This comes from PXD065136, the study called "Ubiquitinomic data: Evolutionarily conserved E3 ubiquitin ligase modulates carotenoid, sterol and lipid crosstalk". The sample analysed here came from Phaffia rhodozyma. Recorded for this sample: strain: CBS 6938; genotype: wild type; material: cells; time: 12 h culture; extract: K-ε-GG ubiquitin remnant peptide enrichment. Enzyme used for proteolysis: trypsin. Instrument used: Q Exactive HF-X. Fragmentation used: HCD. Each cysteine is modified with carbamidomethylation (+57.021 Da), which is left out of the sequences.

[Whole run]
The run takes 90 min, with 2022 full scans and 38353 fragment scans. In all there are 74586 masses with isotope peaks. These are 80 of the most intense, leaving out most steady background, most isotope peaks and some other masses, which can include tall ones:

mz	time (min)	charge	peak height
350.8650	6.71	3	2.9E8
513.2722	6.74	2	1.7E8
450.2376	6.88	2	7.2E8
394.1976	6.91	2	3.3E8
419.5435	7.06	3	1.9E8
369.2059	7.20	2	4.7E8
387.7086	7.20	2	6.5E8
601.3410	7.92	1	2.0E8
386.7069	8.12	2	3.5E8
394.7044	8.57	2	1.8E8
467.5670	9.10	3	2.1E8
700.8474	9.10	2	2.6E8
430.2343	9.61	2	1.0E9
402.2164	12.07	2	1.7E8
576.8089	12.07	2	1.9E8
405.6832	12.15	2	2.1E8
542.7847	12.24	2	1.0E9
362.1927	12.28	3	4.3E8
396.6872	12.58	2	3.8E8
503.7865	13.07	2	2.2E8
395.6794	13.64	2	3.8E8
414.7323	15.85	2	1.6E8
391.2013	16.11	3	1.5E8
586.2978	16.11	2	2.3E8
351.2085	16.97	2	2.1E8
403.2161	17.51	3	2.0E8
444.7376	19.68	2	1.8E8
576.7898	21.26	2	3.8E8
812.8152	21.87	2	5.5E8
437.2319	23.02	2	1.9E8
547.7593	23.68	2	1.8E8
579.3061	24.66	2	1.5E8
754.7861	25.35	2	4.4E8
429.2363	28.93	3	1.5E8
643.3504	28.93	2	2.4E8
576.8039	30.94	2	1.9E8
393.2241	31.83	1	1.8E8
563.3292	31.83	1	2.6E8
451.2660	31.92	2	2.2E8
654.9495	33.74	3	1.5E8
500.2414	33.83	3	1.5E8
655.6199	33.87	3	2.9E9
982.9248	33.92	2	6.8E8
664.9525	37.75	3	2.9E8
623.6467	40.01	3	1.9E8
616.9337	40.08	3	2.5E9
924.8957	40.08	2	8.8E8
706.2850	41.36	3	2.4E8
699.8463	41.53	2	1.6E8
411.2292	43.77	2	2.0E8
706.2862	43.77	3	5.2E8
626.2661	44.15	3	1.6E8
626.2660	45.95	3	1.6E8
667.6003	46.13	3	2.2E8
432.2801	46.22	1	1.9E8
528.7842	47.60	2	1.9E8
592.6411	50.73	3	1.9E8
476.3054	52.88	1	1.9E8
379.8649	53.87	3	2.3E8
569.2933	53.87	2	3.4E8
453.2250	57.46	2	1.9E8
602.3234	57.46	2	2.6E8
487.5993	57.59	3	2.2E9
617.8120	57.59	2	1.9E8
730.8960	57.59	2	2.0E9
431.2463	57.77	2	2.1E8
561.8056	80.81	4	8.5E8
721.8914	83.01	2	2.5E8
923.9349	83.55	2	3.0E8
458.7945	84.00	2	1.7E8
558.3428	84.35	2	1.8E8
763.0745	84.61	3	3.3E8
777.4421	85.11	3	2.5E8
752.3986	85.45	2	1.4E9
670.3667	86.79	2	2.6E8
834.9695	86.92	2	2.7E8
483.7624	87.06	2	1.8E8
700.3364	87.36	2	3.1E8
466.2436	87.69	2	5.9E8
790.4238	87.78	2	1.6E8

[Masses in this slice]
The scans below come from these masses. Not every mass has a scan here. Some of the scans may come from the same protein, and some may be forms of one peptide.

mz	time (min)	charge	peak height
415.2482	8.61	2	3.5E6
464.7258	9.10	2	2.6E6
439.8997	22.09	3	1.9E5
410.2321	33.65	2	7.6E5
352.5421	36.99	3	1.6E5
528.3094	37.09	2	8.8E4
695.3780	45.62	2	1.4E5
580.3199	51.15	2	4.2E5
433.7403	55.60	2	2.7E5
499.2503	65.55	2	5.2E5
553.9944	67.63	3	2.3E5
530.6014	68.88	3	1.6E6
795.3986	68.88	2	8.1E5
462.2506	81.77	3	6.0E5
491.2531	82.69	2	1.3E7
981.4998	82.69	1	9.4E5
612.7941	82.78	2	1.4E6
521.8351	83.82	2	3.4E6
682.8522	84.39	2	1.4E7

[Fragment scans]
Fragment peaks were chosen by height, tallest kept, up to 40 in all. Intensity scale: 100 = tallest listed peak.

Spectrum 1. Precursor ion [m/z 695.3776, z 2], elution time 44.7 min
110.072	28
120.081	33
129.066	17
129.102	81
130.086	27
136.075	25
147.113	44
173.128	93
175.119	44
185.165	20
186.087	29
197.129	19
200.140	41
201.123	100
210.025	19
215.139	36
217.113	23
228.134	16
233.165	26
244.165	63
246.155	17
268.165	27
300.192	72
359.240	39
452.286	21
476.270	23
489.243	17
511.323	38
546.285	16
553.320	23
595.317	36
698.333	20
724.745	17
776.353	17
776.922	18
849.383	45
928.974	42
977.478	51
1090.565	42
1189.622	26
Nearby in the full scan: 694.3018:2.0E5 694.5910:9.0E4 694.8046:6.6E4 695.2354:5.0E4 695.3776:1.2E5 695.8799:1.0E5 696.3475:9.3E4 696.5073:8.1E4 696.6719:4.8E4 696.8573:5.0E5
Peaks accounted for: y1 at 147.113, y4 at 476.270, y7 at 849.383, y8 at 977.478, y8^2+ at 489.243, y9 at 1090.565, y10 at 1189.622, y10^2+ at 595.317, b2 at 201.123, b3 at 300.192, y1-18 at 129.102, y1-17 at 130.086, a2 at 173.128
Top candidate: SIVLKEDESLEK [99%]
Protein: asparagine--tRNA ligase (A0A0F7SR02, Phaffia rhodozyma)

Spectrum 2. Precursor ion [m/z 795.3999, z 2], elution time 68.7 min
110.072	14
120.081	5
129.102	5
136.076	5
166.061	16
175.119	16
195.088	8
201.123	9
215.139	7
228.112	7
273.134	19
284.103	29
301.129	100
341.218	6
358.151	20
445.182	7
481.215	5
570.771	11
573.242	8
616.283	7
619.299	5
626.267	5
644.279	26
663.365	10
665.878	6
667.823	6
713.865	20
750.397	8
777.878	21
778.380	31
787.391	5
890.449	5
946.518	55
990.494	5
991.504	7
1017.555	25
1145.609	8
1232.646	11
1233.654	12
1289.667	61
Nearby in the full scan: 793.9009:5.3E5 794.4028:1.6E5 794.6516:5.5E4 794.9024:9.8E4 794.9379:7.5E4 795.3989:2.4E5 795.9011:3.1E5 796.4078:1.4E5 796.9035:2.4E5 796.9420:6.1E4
Peaks accounted for: y1 at 175.119, y5 at 663.365, y6 at 750.397, y8 at 946.518, y9 at 1017.555, y10 at 1145.609, y11 at 1232.646, y12 at 1289.667, y13^2+ at 713.865, b2 at 301.129, b3 at 358.151, b4 at 445.182, b5 at 573.242, b6 at 644.279, b6-18 at 626.267, a2 at 273.134, a6 at 616.283, internal HG at 195.088, imm. H at 110.072, imm. F at 120.081, imm. Y at 136.076, y11 isotope at 1233.654
Top candidate: YHGSQAPVSPLMFR [99%]
Protein: RNA-binding S4 domain (A0A0F7SNM0, Phaffia rhodozyma)

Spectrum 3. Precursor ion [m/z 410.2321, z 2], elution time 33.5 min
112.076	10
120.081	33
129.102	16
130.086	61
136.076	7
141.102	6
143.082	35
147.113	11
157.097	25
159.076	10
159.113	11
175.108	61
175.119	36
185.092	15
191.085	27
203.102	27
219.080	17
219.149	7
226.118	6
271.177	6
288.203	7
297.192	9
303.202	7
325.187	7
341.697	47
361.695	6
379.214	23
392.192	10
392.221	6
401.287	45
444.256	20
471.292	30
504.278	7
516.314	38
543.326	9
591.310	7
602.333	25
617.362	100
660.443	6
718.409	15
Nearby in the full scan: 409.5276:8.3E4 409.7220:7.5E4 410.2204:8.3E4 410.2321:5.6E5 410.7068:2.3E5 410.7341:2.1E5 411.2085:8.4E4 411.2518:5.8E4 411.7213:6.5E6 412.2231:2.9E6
Peaks accounted for: y1 at 175.119, y2 at 288.203, y3 at 401.287, y4 at 516.314, y5 at 617.362, y6 at 718.409, b2 at 203.102, y2-17 at 271.177, b2-18 at 185.092, a2 at 175.108
Top candidate: TTTDLLR [99%]
Protein: Mitochondrial proton/calcium exchanger protein (A0A0F7SFT0, Phaffia rhodozyma)

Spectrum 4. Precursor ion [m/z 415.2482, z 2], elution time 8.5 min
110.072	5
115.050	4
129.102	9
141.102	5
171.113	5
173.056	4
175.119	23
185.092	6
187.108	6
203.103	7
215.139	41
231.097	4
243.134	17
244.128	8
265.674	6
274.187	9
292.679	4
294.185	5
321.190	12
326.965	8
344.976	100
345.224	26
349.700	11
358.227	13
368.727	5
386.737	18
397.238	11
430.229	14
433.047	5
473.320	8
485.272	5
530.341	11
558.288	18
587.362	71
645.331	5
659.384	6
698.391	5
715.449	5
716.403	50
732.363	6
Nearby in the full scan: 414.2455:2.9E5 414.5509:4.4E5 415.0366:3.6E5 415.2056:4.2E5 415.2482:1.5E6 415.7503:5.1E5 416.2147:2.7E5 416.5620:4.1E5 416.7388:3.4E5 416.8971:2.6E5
Peaks accounted for: y1 at 175.119, y2 at 274.187, y3 at 345.224, y7 at 659.384, y8^2+ at 386.737, b2 at 171.113, b6 at 485.272, y7-18^2+ at 321.190
Top candidate: GLIGSGAVR [70%]; alternatively IGSINGLR [10%]
Another sequence also explains some of the peaks.
Protein: RNA-binding S4 domain (A0A0F7SNM0, Phaffia rhodozyma), if the peptide is right

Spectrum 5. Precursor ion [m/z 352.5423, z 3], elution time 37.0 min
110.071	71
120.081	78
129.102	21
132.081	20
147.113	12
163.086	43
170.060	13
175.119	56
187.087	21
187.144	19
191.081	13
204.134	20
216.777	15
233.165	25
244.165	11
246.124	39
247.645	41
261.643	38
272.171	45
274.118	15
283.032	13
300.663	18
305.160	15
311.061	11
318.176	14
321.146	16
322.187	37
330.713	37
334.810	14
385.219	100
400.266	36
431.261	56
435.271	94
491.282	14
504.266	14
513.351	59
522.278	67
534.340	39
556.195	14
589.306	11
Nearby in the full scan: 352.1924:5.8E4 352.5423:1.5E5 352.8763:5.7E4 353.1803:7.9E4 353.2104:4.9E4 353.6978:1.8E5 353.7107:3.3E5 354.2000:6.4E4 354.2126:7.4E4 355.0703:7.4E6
Peaks accounted for: y1 at 175.119, y2 at 322.187, y3 at 435.271, y4 at 534.340, b3 at 385.219, b4 at 522.278, b4^2+ at 261.643, y2-17 at 305.160, b4-18 at 504.266, imm. H at 110.071, imm. F at 120.081
Top candidate: RLDHVIFR [99%]
Protein: RNA-binding S4 domain (A0A0F7SNM0, Phaffia rhodozyma)

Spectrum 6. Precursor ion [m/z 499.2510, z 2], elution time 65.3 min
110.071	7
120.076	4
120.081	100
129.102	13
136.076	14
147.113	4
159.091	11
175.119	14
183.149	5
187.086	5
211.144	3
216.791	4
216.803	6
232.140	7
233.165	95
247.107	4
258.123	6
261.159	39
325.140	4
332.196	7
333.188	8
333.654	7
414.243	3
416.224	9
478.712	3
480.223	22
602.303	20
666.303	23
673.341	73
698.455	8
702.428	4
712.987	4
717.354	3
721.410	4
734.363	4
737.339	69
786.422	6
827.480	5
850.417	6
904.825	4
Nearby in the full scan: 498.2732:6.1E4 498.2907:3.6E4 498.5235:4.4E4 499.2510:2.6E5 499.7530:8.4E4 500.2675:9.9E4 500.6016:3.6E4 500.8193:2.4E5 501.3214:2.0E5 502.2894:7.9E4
Peaks accounted for: y1 at 175.119, y2 at 232.140, y3 at 333.188, y4 at 480.223, y5 at 666.303, y5^2+ at 333.654, y6 at 737.339, y7 at 850.417, b2 at 261.159, b3 at 332.196, y4-64 at 416.224, y5-64 at 602.303, y5-17^2+ at 325.140, y6-64 at 673.341, y7-64 at 786.422, a2 at 233.165, internal AW at 258.123, imm. F at 120.081, imm. W at 159.091
Top candidate: FLAWM[Oxidation]TGR [99%]
Protein: asparagine--tRNA ligase (A0A0F7SR02, Phaffia rhodozyma)

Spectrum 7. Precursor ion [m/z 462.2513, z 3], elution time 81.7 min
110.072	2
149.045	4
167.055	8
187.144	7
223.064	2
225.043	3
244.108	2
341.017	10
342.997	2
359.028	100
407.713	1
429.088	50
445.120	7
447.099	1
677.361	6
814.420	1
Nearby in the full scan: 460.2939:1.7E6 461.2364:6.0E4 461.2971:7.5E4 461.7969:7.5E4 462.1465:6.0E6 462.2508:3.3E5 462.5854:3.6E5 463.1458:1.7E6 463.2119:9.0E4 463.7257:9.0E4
Peaks accounted for: y5 at 677.361, y6 at 814.420, y6^2+ at 407.713, a2 at 187.144, imm. H at 110.072
Top candidate: TLGWLHPEIYR [60%]
Protein: Glycosyl transferase family 8 protein (GLG1, A0A1I9Q709, Phaffia rhodozyma), if the peptide is right

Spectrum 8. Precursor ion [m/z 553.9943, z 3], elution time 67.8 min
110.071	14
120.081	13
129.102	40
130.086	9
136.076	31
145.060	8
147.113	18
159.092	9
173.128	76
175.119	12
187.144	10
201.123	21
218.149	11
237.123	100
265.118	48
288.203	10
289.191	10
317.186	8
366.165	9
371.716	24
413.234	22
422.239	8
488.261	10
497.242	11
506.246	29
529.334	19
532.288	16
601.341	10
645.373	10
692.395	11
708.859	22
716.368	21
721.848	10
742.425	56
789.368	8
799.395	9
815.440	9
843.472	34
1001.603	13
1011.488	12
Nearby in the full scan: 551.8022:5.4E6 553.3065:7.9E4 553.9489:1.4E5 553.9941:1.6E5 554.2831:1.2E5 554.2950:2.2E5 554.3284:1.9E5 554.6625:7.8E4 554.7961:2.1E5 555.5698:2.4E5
Peaks accounted for: y1 at 147.113, y3^2+ at 173.128, y5 at 529.334, y6 at 692.395, y9 at 1001.603, b2 at 145.060, y1-18 at 129.102, y1-17 at 130.086, imm. Y at 136.076
Top candidate: SGSSLVKPVIYPSVVK [90%]
Protein: DYNC1LI, DNCLI (A0A0F7SI85, Phaffia rhodozyma)
Likely co-fragmented peptide: TYTPLAQWK (2+, m/z 554.30): b2 at 265.118, b3 at 366.165, y4 at 532.288, y5 at 645.373, y6 at 742.425, y7 at 843.472

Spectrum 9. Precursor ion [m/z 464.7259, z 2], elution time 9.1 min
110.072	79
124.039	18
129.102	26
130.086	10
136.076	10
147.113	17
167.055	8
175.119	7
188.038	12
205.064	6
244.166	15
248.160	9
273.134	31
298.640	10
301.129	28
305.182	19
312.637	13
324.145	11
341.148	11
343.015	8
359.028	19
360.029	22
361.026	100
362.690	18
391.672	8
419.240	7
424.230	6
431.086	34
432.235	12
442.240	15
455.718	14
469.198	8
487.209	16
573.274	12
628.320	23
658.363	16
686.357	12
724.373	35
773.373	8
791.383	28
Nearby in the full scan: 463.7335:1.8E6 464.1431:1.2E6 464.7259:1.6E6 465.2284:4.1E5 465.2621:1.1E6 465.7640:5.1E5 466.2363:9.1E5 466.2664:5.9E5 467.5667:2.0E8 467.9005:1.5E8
Peaks accounted for: y1 at 147.113, y2 at 248.160, y3 at 305.182, y4 at 442.240, y5 at 628.320, y6 at 791.383, b2 at 301.129, b3 at 487.209, b4^2+ at 312.637, b5^2+ at 341.148, b6^2+ at 391.672, y1-18 at 129.102, y1-17 at 130.086, y4-18 at 424.230, y6-18 at 773.373, b3-18 at 469.198, a2 at 273.134, precursor-18^2+ at 455.718, internal WH at 324.145, imm. H at 110.072, imm. Y at 136.076
Top candidate: HYWHGTK [99%]
Protein: Mitochondrial proton/calcium exchanger protein (A0A0F7SFT0, Phaffia rhodozyma)

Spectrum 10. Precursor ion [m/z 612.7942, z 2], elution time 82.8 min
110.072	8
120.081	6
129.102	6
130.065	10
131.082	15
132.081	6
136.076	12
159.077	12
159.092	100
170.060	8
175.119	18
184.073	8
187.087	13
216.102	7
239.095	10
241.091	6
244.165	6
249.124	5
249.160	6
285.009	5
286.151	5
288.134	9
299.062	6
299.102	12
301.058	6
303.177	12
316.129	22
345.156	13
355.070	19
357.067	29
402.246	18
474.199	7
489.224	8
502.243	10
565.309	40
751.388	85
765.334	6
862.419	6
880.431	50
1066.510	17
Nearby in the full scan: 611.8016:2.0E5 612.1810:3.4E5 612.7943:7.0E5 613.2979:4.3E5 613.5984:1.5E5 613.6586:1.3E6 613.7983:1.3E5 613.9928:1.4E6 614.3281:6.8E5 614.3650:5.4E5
Peaks accounted for: y1 at 175.119, y2 at 303.177, y3 at 402.246, y4 at 565.309, y5 at 751.388, y6 at 880.431, y7 at 1066.510, b2 at 159.077, b3 at 345.156, b4 at 474.199, y2-17 at 286.151, y6-18 at 862.419, a2 at 131.082, internal WE-28 at 288.134, internal WE at 316.129, imm. Y at 136.076, imm. W at 159.092
Top candidate: SAWEWYVQR [99%]
Protein: RNA-binding S4 domain (A0A0F7SNM0, Phaffia rhodozyma)

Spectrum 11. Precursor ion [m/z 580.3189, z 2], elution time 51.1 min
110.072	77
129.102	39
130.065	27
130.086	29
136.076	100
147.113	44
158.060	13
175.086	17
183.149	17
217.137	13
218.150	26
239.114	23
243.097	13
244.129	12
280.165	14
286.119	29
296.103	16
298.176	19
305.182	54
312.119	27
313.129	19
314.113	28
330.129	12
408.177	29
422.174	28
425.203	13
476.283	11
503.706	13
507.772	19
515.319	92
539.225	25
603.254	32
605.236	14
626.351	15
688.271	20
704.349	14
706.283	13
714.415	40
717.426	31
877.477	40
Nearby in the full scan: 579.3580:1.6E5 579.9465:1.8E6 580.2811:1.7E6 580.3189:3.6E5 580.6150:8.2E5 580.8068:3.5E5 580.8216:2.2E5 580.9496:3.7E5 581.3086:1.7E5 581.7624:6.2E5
Peaks accounted for: y1 at 147.113, y3 at 476.283, y5 at 717.426, b2 at 243.097, b3 at 330.129, y1-18 at 129.102, y1-17 at 130.086, b3-18 at 312.119, b4-18 at 425.203
Top candidate: [Acetyl]-AESILQK[GG]SK [99%]
Protein: asparagine--tRNA ligase (A0A0F7SR02, Phaffia rhodozyma)

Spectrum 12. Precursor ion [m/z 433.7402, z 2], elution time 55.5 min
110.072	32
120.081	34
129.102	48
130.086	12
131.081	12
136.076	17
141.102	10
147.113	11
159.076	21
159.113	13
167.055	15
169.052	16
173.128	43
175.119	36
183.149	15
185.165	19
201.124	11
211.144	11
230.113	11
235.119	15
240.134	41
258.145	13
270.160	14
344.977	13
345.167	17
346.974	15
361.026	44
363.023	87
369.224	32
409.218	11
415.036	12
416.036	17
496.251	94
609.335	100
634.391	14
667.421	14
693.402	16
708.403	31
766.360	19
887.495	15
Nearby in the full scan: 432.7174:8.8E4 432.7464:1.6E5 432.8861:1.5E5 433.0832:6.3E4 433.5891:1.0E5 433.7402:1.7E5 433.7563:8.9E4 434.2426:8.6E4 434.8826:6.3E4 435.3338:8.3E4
Peaks accounted for: y1 at 175.119, y3 at 409.218, y4 at 496.251, y5 at 609.335, y6 at 708.403, b2 at 159.076, b3 at 258.145, b3-18 at 240.134, a2 at 131.081, imm. F at 120.081
Top candidate: ASVLSSFR [99%]
Protein: asparagine--tRNA ligase (A0A0F7SR02, Phaffia rhodozyma)

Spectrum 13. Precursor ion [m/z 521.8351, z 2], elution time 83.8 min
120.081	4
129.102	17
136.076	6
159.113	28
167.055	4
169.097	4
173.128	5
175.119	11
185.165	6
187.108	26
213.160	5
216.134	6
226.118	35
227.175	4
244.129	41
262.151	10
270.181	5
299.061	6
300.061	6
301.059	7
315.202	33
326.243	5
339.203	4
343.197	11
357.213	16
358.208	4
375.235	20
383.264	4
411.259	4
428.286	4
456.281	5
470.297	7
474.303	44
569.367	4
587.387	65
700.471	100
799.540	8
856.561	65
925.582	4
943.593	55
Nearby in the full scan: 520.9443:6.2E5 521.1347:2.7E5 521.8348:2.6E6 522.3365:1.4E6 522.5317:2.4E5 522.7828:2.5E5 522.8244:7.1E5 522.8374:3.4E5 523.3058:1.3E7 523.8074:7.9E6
Peaks accounted for: y1 at 175.119, y2 at 262.151, y3 at 375.235, y4 at 474.303, y5 at 587.387, y6 at 700.471, y7 at 799.540, y8 at 856.561, y9 at 943.593, b2 at 187.108, b3 at 244.129, b4 at 343.197, b5 at 456.281, b6 at 569.367, y3-17 at 358.208, y9-18 at 925.582, b2-18 at 169.097, b3-18 at 226.118, a2 at 159.113, a3 at 216.134, a4 at 315.202, a5 at 428.286, internal VL-28 at 185.165, internal VL at 213.160, internal LL at 227.175, internal GVL at 270.181, internal VLL at 326.243, internal SGVL at 357.213, internal GVLL at 383.264
Top candidate: VSGVLLVLSR [99%]
Protein: Mitochondrial proton/calcium exchanger protein (A0A0F7SFT0, Phaffia rhodozyma)

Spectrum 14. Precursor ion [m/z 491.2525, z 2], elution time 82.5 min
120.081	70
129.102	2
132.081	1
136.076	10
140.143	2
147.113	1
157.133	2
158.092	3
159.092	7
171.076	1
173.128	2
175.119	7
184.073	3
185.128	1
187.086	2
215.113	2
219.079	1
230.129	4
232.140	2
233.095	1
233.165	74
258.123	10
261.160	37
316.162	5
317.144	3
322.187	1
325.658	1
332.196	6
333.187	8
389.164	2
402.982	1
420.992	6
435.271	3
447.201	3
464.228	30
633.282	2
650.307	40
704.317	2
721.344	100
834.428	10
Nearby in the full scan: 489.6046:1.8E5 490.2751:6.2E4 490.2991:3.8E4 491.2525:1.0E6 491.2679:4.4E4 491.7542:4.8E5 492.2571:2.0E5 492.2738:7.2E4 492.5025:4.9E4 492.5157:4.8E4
Compared with scan 6, the neutral mass is about 16.00 Da lighter. The peaks in common include that scan's b2, b3, y1, y2 and y3. Shifted by that mass, divided by the ion's charge: scan 6's y4 to 464.228, y5 to 650.307, y5^2+ to 325.658, y6 to 721.344, y7 to 834.428.
Peaks accounted for: y1 at 175.119, y2 at 232.140, y3 at 333.187, y4 at 464.228, y5 at 650.307, y5^2+ at 325.658, y6 at 721.344, y7 at 834.428, b2 at 261.160, b3 at 332.196, y1-17 at 158.092, y2-17 at 215.113, y3-17 at 316.162, y4-17 at 447.201, y5-17 at 633.282, y5-17^2+ at 317.144, y6-17 at 704.317, a2 at 233.165, internal LA-28 at 157.133, internal LA at 185.128, internal AW-28 at 230.129, internal MT at 233.095, internal AW at 258.123, internal AWM at 389.164, imm. F at 120.081, imm. W at 159.092
Top candidate: FLAWMTGR [99%]
Protein: asparagine--tRNA ligase (A0A0F7SR02, Phaffia rhodozyma)

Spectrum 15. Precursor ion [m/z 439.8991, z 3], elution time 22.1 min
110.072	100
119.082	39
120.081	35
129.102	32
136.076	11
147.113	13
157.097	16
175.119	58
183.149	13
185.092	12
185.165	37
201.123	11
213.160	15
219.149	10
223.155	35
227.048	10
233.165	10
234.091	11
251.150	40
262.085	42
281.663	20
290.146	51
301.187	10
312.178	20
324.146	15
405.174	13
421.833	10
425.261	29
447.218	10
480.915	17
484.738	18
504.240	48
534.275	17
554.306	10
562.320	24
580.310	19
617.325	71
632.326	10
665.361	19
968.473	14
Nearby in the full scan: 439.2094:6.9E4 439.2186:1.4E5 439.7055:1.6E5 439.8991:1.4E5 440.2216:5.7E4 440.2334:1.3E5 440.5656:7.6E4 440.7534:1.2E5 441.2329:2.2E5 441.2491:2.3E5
Peaks accounted for: y1 at 175.119, y2 at 312.178, y3 at 425.261, y4 at 562.320, y4^2+ at 281.663, y8 at 968.473, y8^2+ at 484.738, y9^2+ at 534.275, b2 at 251.150, b8^2+ at 447.218, a2 at 223.155, imm. H at 110.072
Top candidate: HLVSSTMHLHR [99%]
Protein: Opioid growth factor receptor (OGFr) conserved domain (A0A0F7SN26, Phaffia rhodozyma)

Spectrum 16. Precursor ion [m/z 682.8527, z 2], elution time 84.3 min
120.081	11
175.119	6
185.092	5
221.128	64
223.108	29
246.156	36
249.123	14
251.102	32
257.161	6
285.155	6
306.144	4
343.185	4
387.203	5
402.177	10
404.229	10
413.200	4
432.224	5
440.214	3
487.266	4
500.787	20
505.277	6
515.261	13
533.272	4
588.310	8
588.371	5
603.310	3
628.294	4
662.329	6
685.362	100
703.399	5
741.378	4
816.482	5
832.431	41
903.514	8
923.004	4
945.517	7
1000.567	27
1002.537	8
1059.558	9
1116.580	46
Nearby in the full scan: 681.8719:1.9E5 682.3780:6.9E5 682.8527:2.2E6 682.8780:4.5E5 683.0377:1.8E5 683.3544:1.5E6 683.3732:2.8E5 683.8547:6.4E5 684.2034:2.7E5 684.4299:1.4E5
Peaks accounted for: y1 at 175.119, y2 at 246.156, y6 at 588.310, y7 at 685.362, y7^2+ at 343.185, y8 at 832.431, y9 at 945.517, y10 at 1002.537, y11 at 1059.558, y12 at 1116.580, b2 at 249.123, b3 at 306.144, b6 at 533.272, b5-18 at 402.177, b6-18 at 515.261, b7-18 at 662.329, a2 at 221.128, a6 at 505.277, internal GGGL at 285.155, internal PGGID at 440.214, imm. F at 120.081
Top candidate: TFGGGLFPGGIDAR [99%]
Protein: RNA-binding S4 domain (A0A0F7SNM0, Phaffia rhodozyma)
Likely co-fragmented peptide: SYLPSLDSGAILK (2+, m/z 682.38): b2 at 251.102, y6 at 588.371, y7 at 703.399, y8 at 816.482, y9 at 903.514, y10 at 1000.567

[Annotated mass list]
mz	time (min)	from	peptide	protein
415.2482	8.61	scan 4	GLIGSGAVR (uncertain)	RNA-binding S4 domain (A0A0F7SNM0), if the peptide is right
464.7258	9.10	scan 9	HYWHGTK	Mitochondrial proton/calcium exchanger protein (A0A0F7SFT0)
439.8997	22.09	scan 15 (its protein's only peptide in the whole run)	HLVSSTMHLHR	Opioid growth factor receptor (OGFr) conserved domain (A0A0F7SN26) (rests on one peptide)
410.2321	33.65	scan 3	TTTDLLR	Mitochondrial proton/calcium exchanger protein (A0A0F7SFT0)
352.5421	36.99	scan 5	RLDHVIFR	RNA-binding S4 domain (A0A0F7SNM0)
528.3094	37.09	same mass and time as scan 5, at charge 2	RLDHVIFR	RNA-binding S4 domain (A0A0F7SNM0)
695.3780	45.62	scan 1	SIVLKEDESLEK	asparagine--tRNA ligase (A0A0F7SR02)
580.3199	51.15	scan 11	[Acetyl]-AESILQK[GG]SK	asparagine--tRNA ligase (A0A0F7SR02)
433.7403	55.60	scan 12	ASVLSSFR	asparagine--tRNA ligase (A0A0F7SR02)
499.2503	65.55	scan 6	FLAWM[Oxidation]TGR	asparagine--tRNA ligase (A0A0F7SR02)
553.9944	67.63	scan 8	SGSSLVKPVIYPSVVK	DYNC1LI, DNCLI (A0A0F7SI85)
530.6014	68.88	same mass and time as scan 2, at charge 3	YHGSQAPVSPLMFR	RNA-binding S4 domain (A0A0F7SNM0)
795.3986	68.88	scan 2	YHGSQAPVSPLMFR	RNA-binding S4 domain (A0A0F7SNM0)
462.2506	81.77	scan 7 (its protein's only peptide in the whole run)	TLGWLHPEIYR (uncertain)	GLG1, if the peptide is right (rests on one peptide)
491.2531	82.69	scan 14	FLAWMTGR	asparagine--tRNA ligase (A0A0F7SR02)
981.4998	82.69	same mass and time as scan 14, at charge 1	FLAWMTGR	asparagine--tRNA ligase (A0A0F7SR02)
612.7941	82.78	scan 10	SAWEWYVQR	RNA-binding S4 domain (A0A0F7SNM0)
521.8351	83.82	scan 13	VSGVLLVLSR	Mitochondrial proton/calcium exchanger protein (A0A0F7SFT0)
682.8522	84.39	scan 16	TFGGGLFPGGIDAR	RNA-binding S4 domain (A0A0F7SNM0)

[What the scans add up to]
- Scans 1, 6, 11, 12 and 14: 4 peptides of asparagine--tRNA ligase (A0A0F7SR02, Phaffia rhodozyma). These scans cover residues 2-10, 140-151, 291-298 and 570-577 of its 595 residues.
- Scans 2, 5, 10 and 16: 4 peptides of RNA-binding S4 domain (A0A0F7SNM0, Phaffia rhodozyma). These scans cover residues 125-138, 143-150, 432-440 and 446-459 of its 481 residues. Scan 4 may belong here too.
- Scans 3, 9 and 13: 3 peptides of Mitochondrial proton/calcium exchanger protein (A0A0F7SFT0, Phaffia rhodozyma). These scans cover residues 127-133, 166-172 and 372-381 of its 689 residues.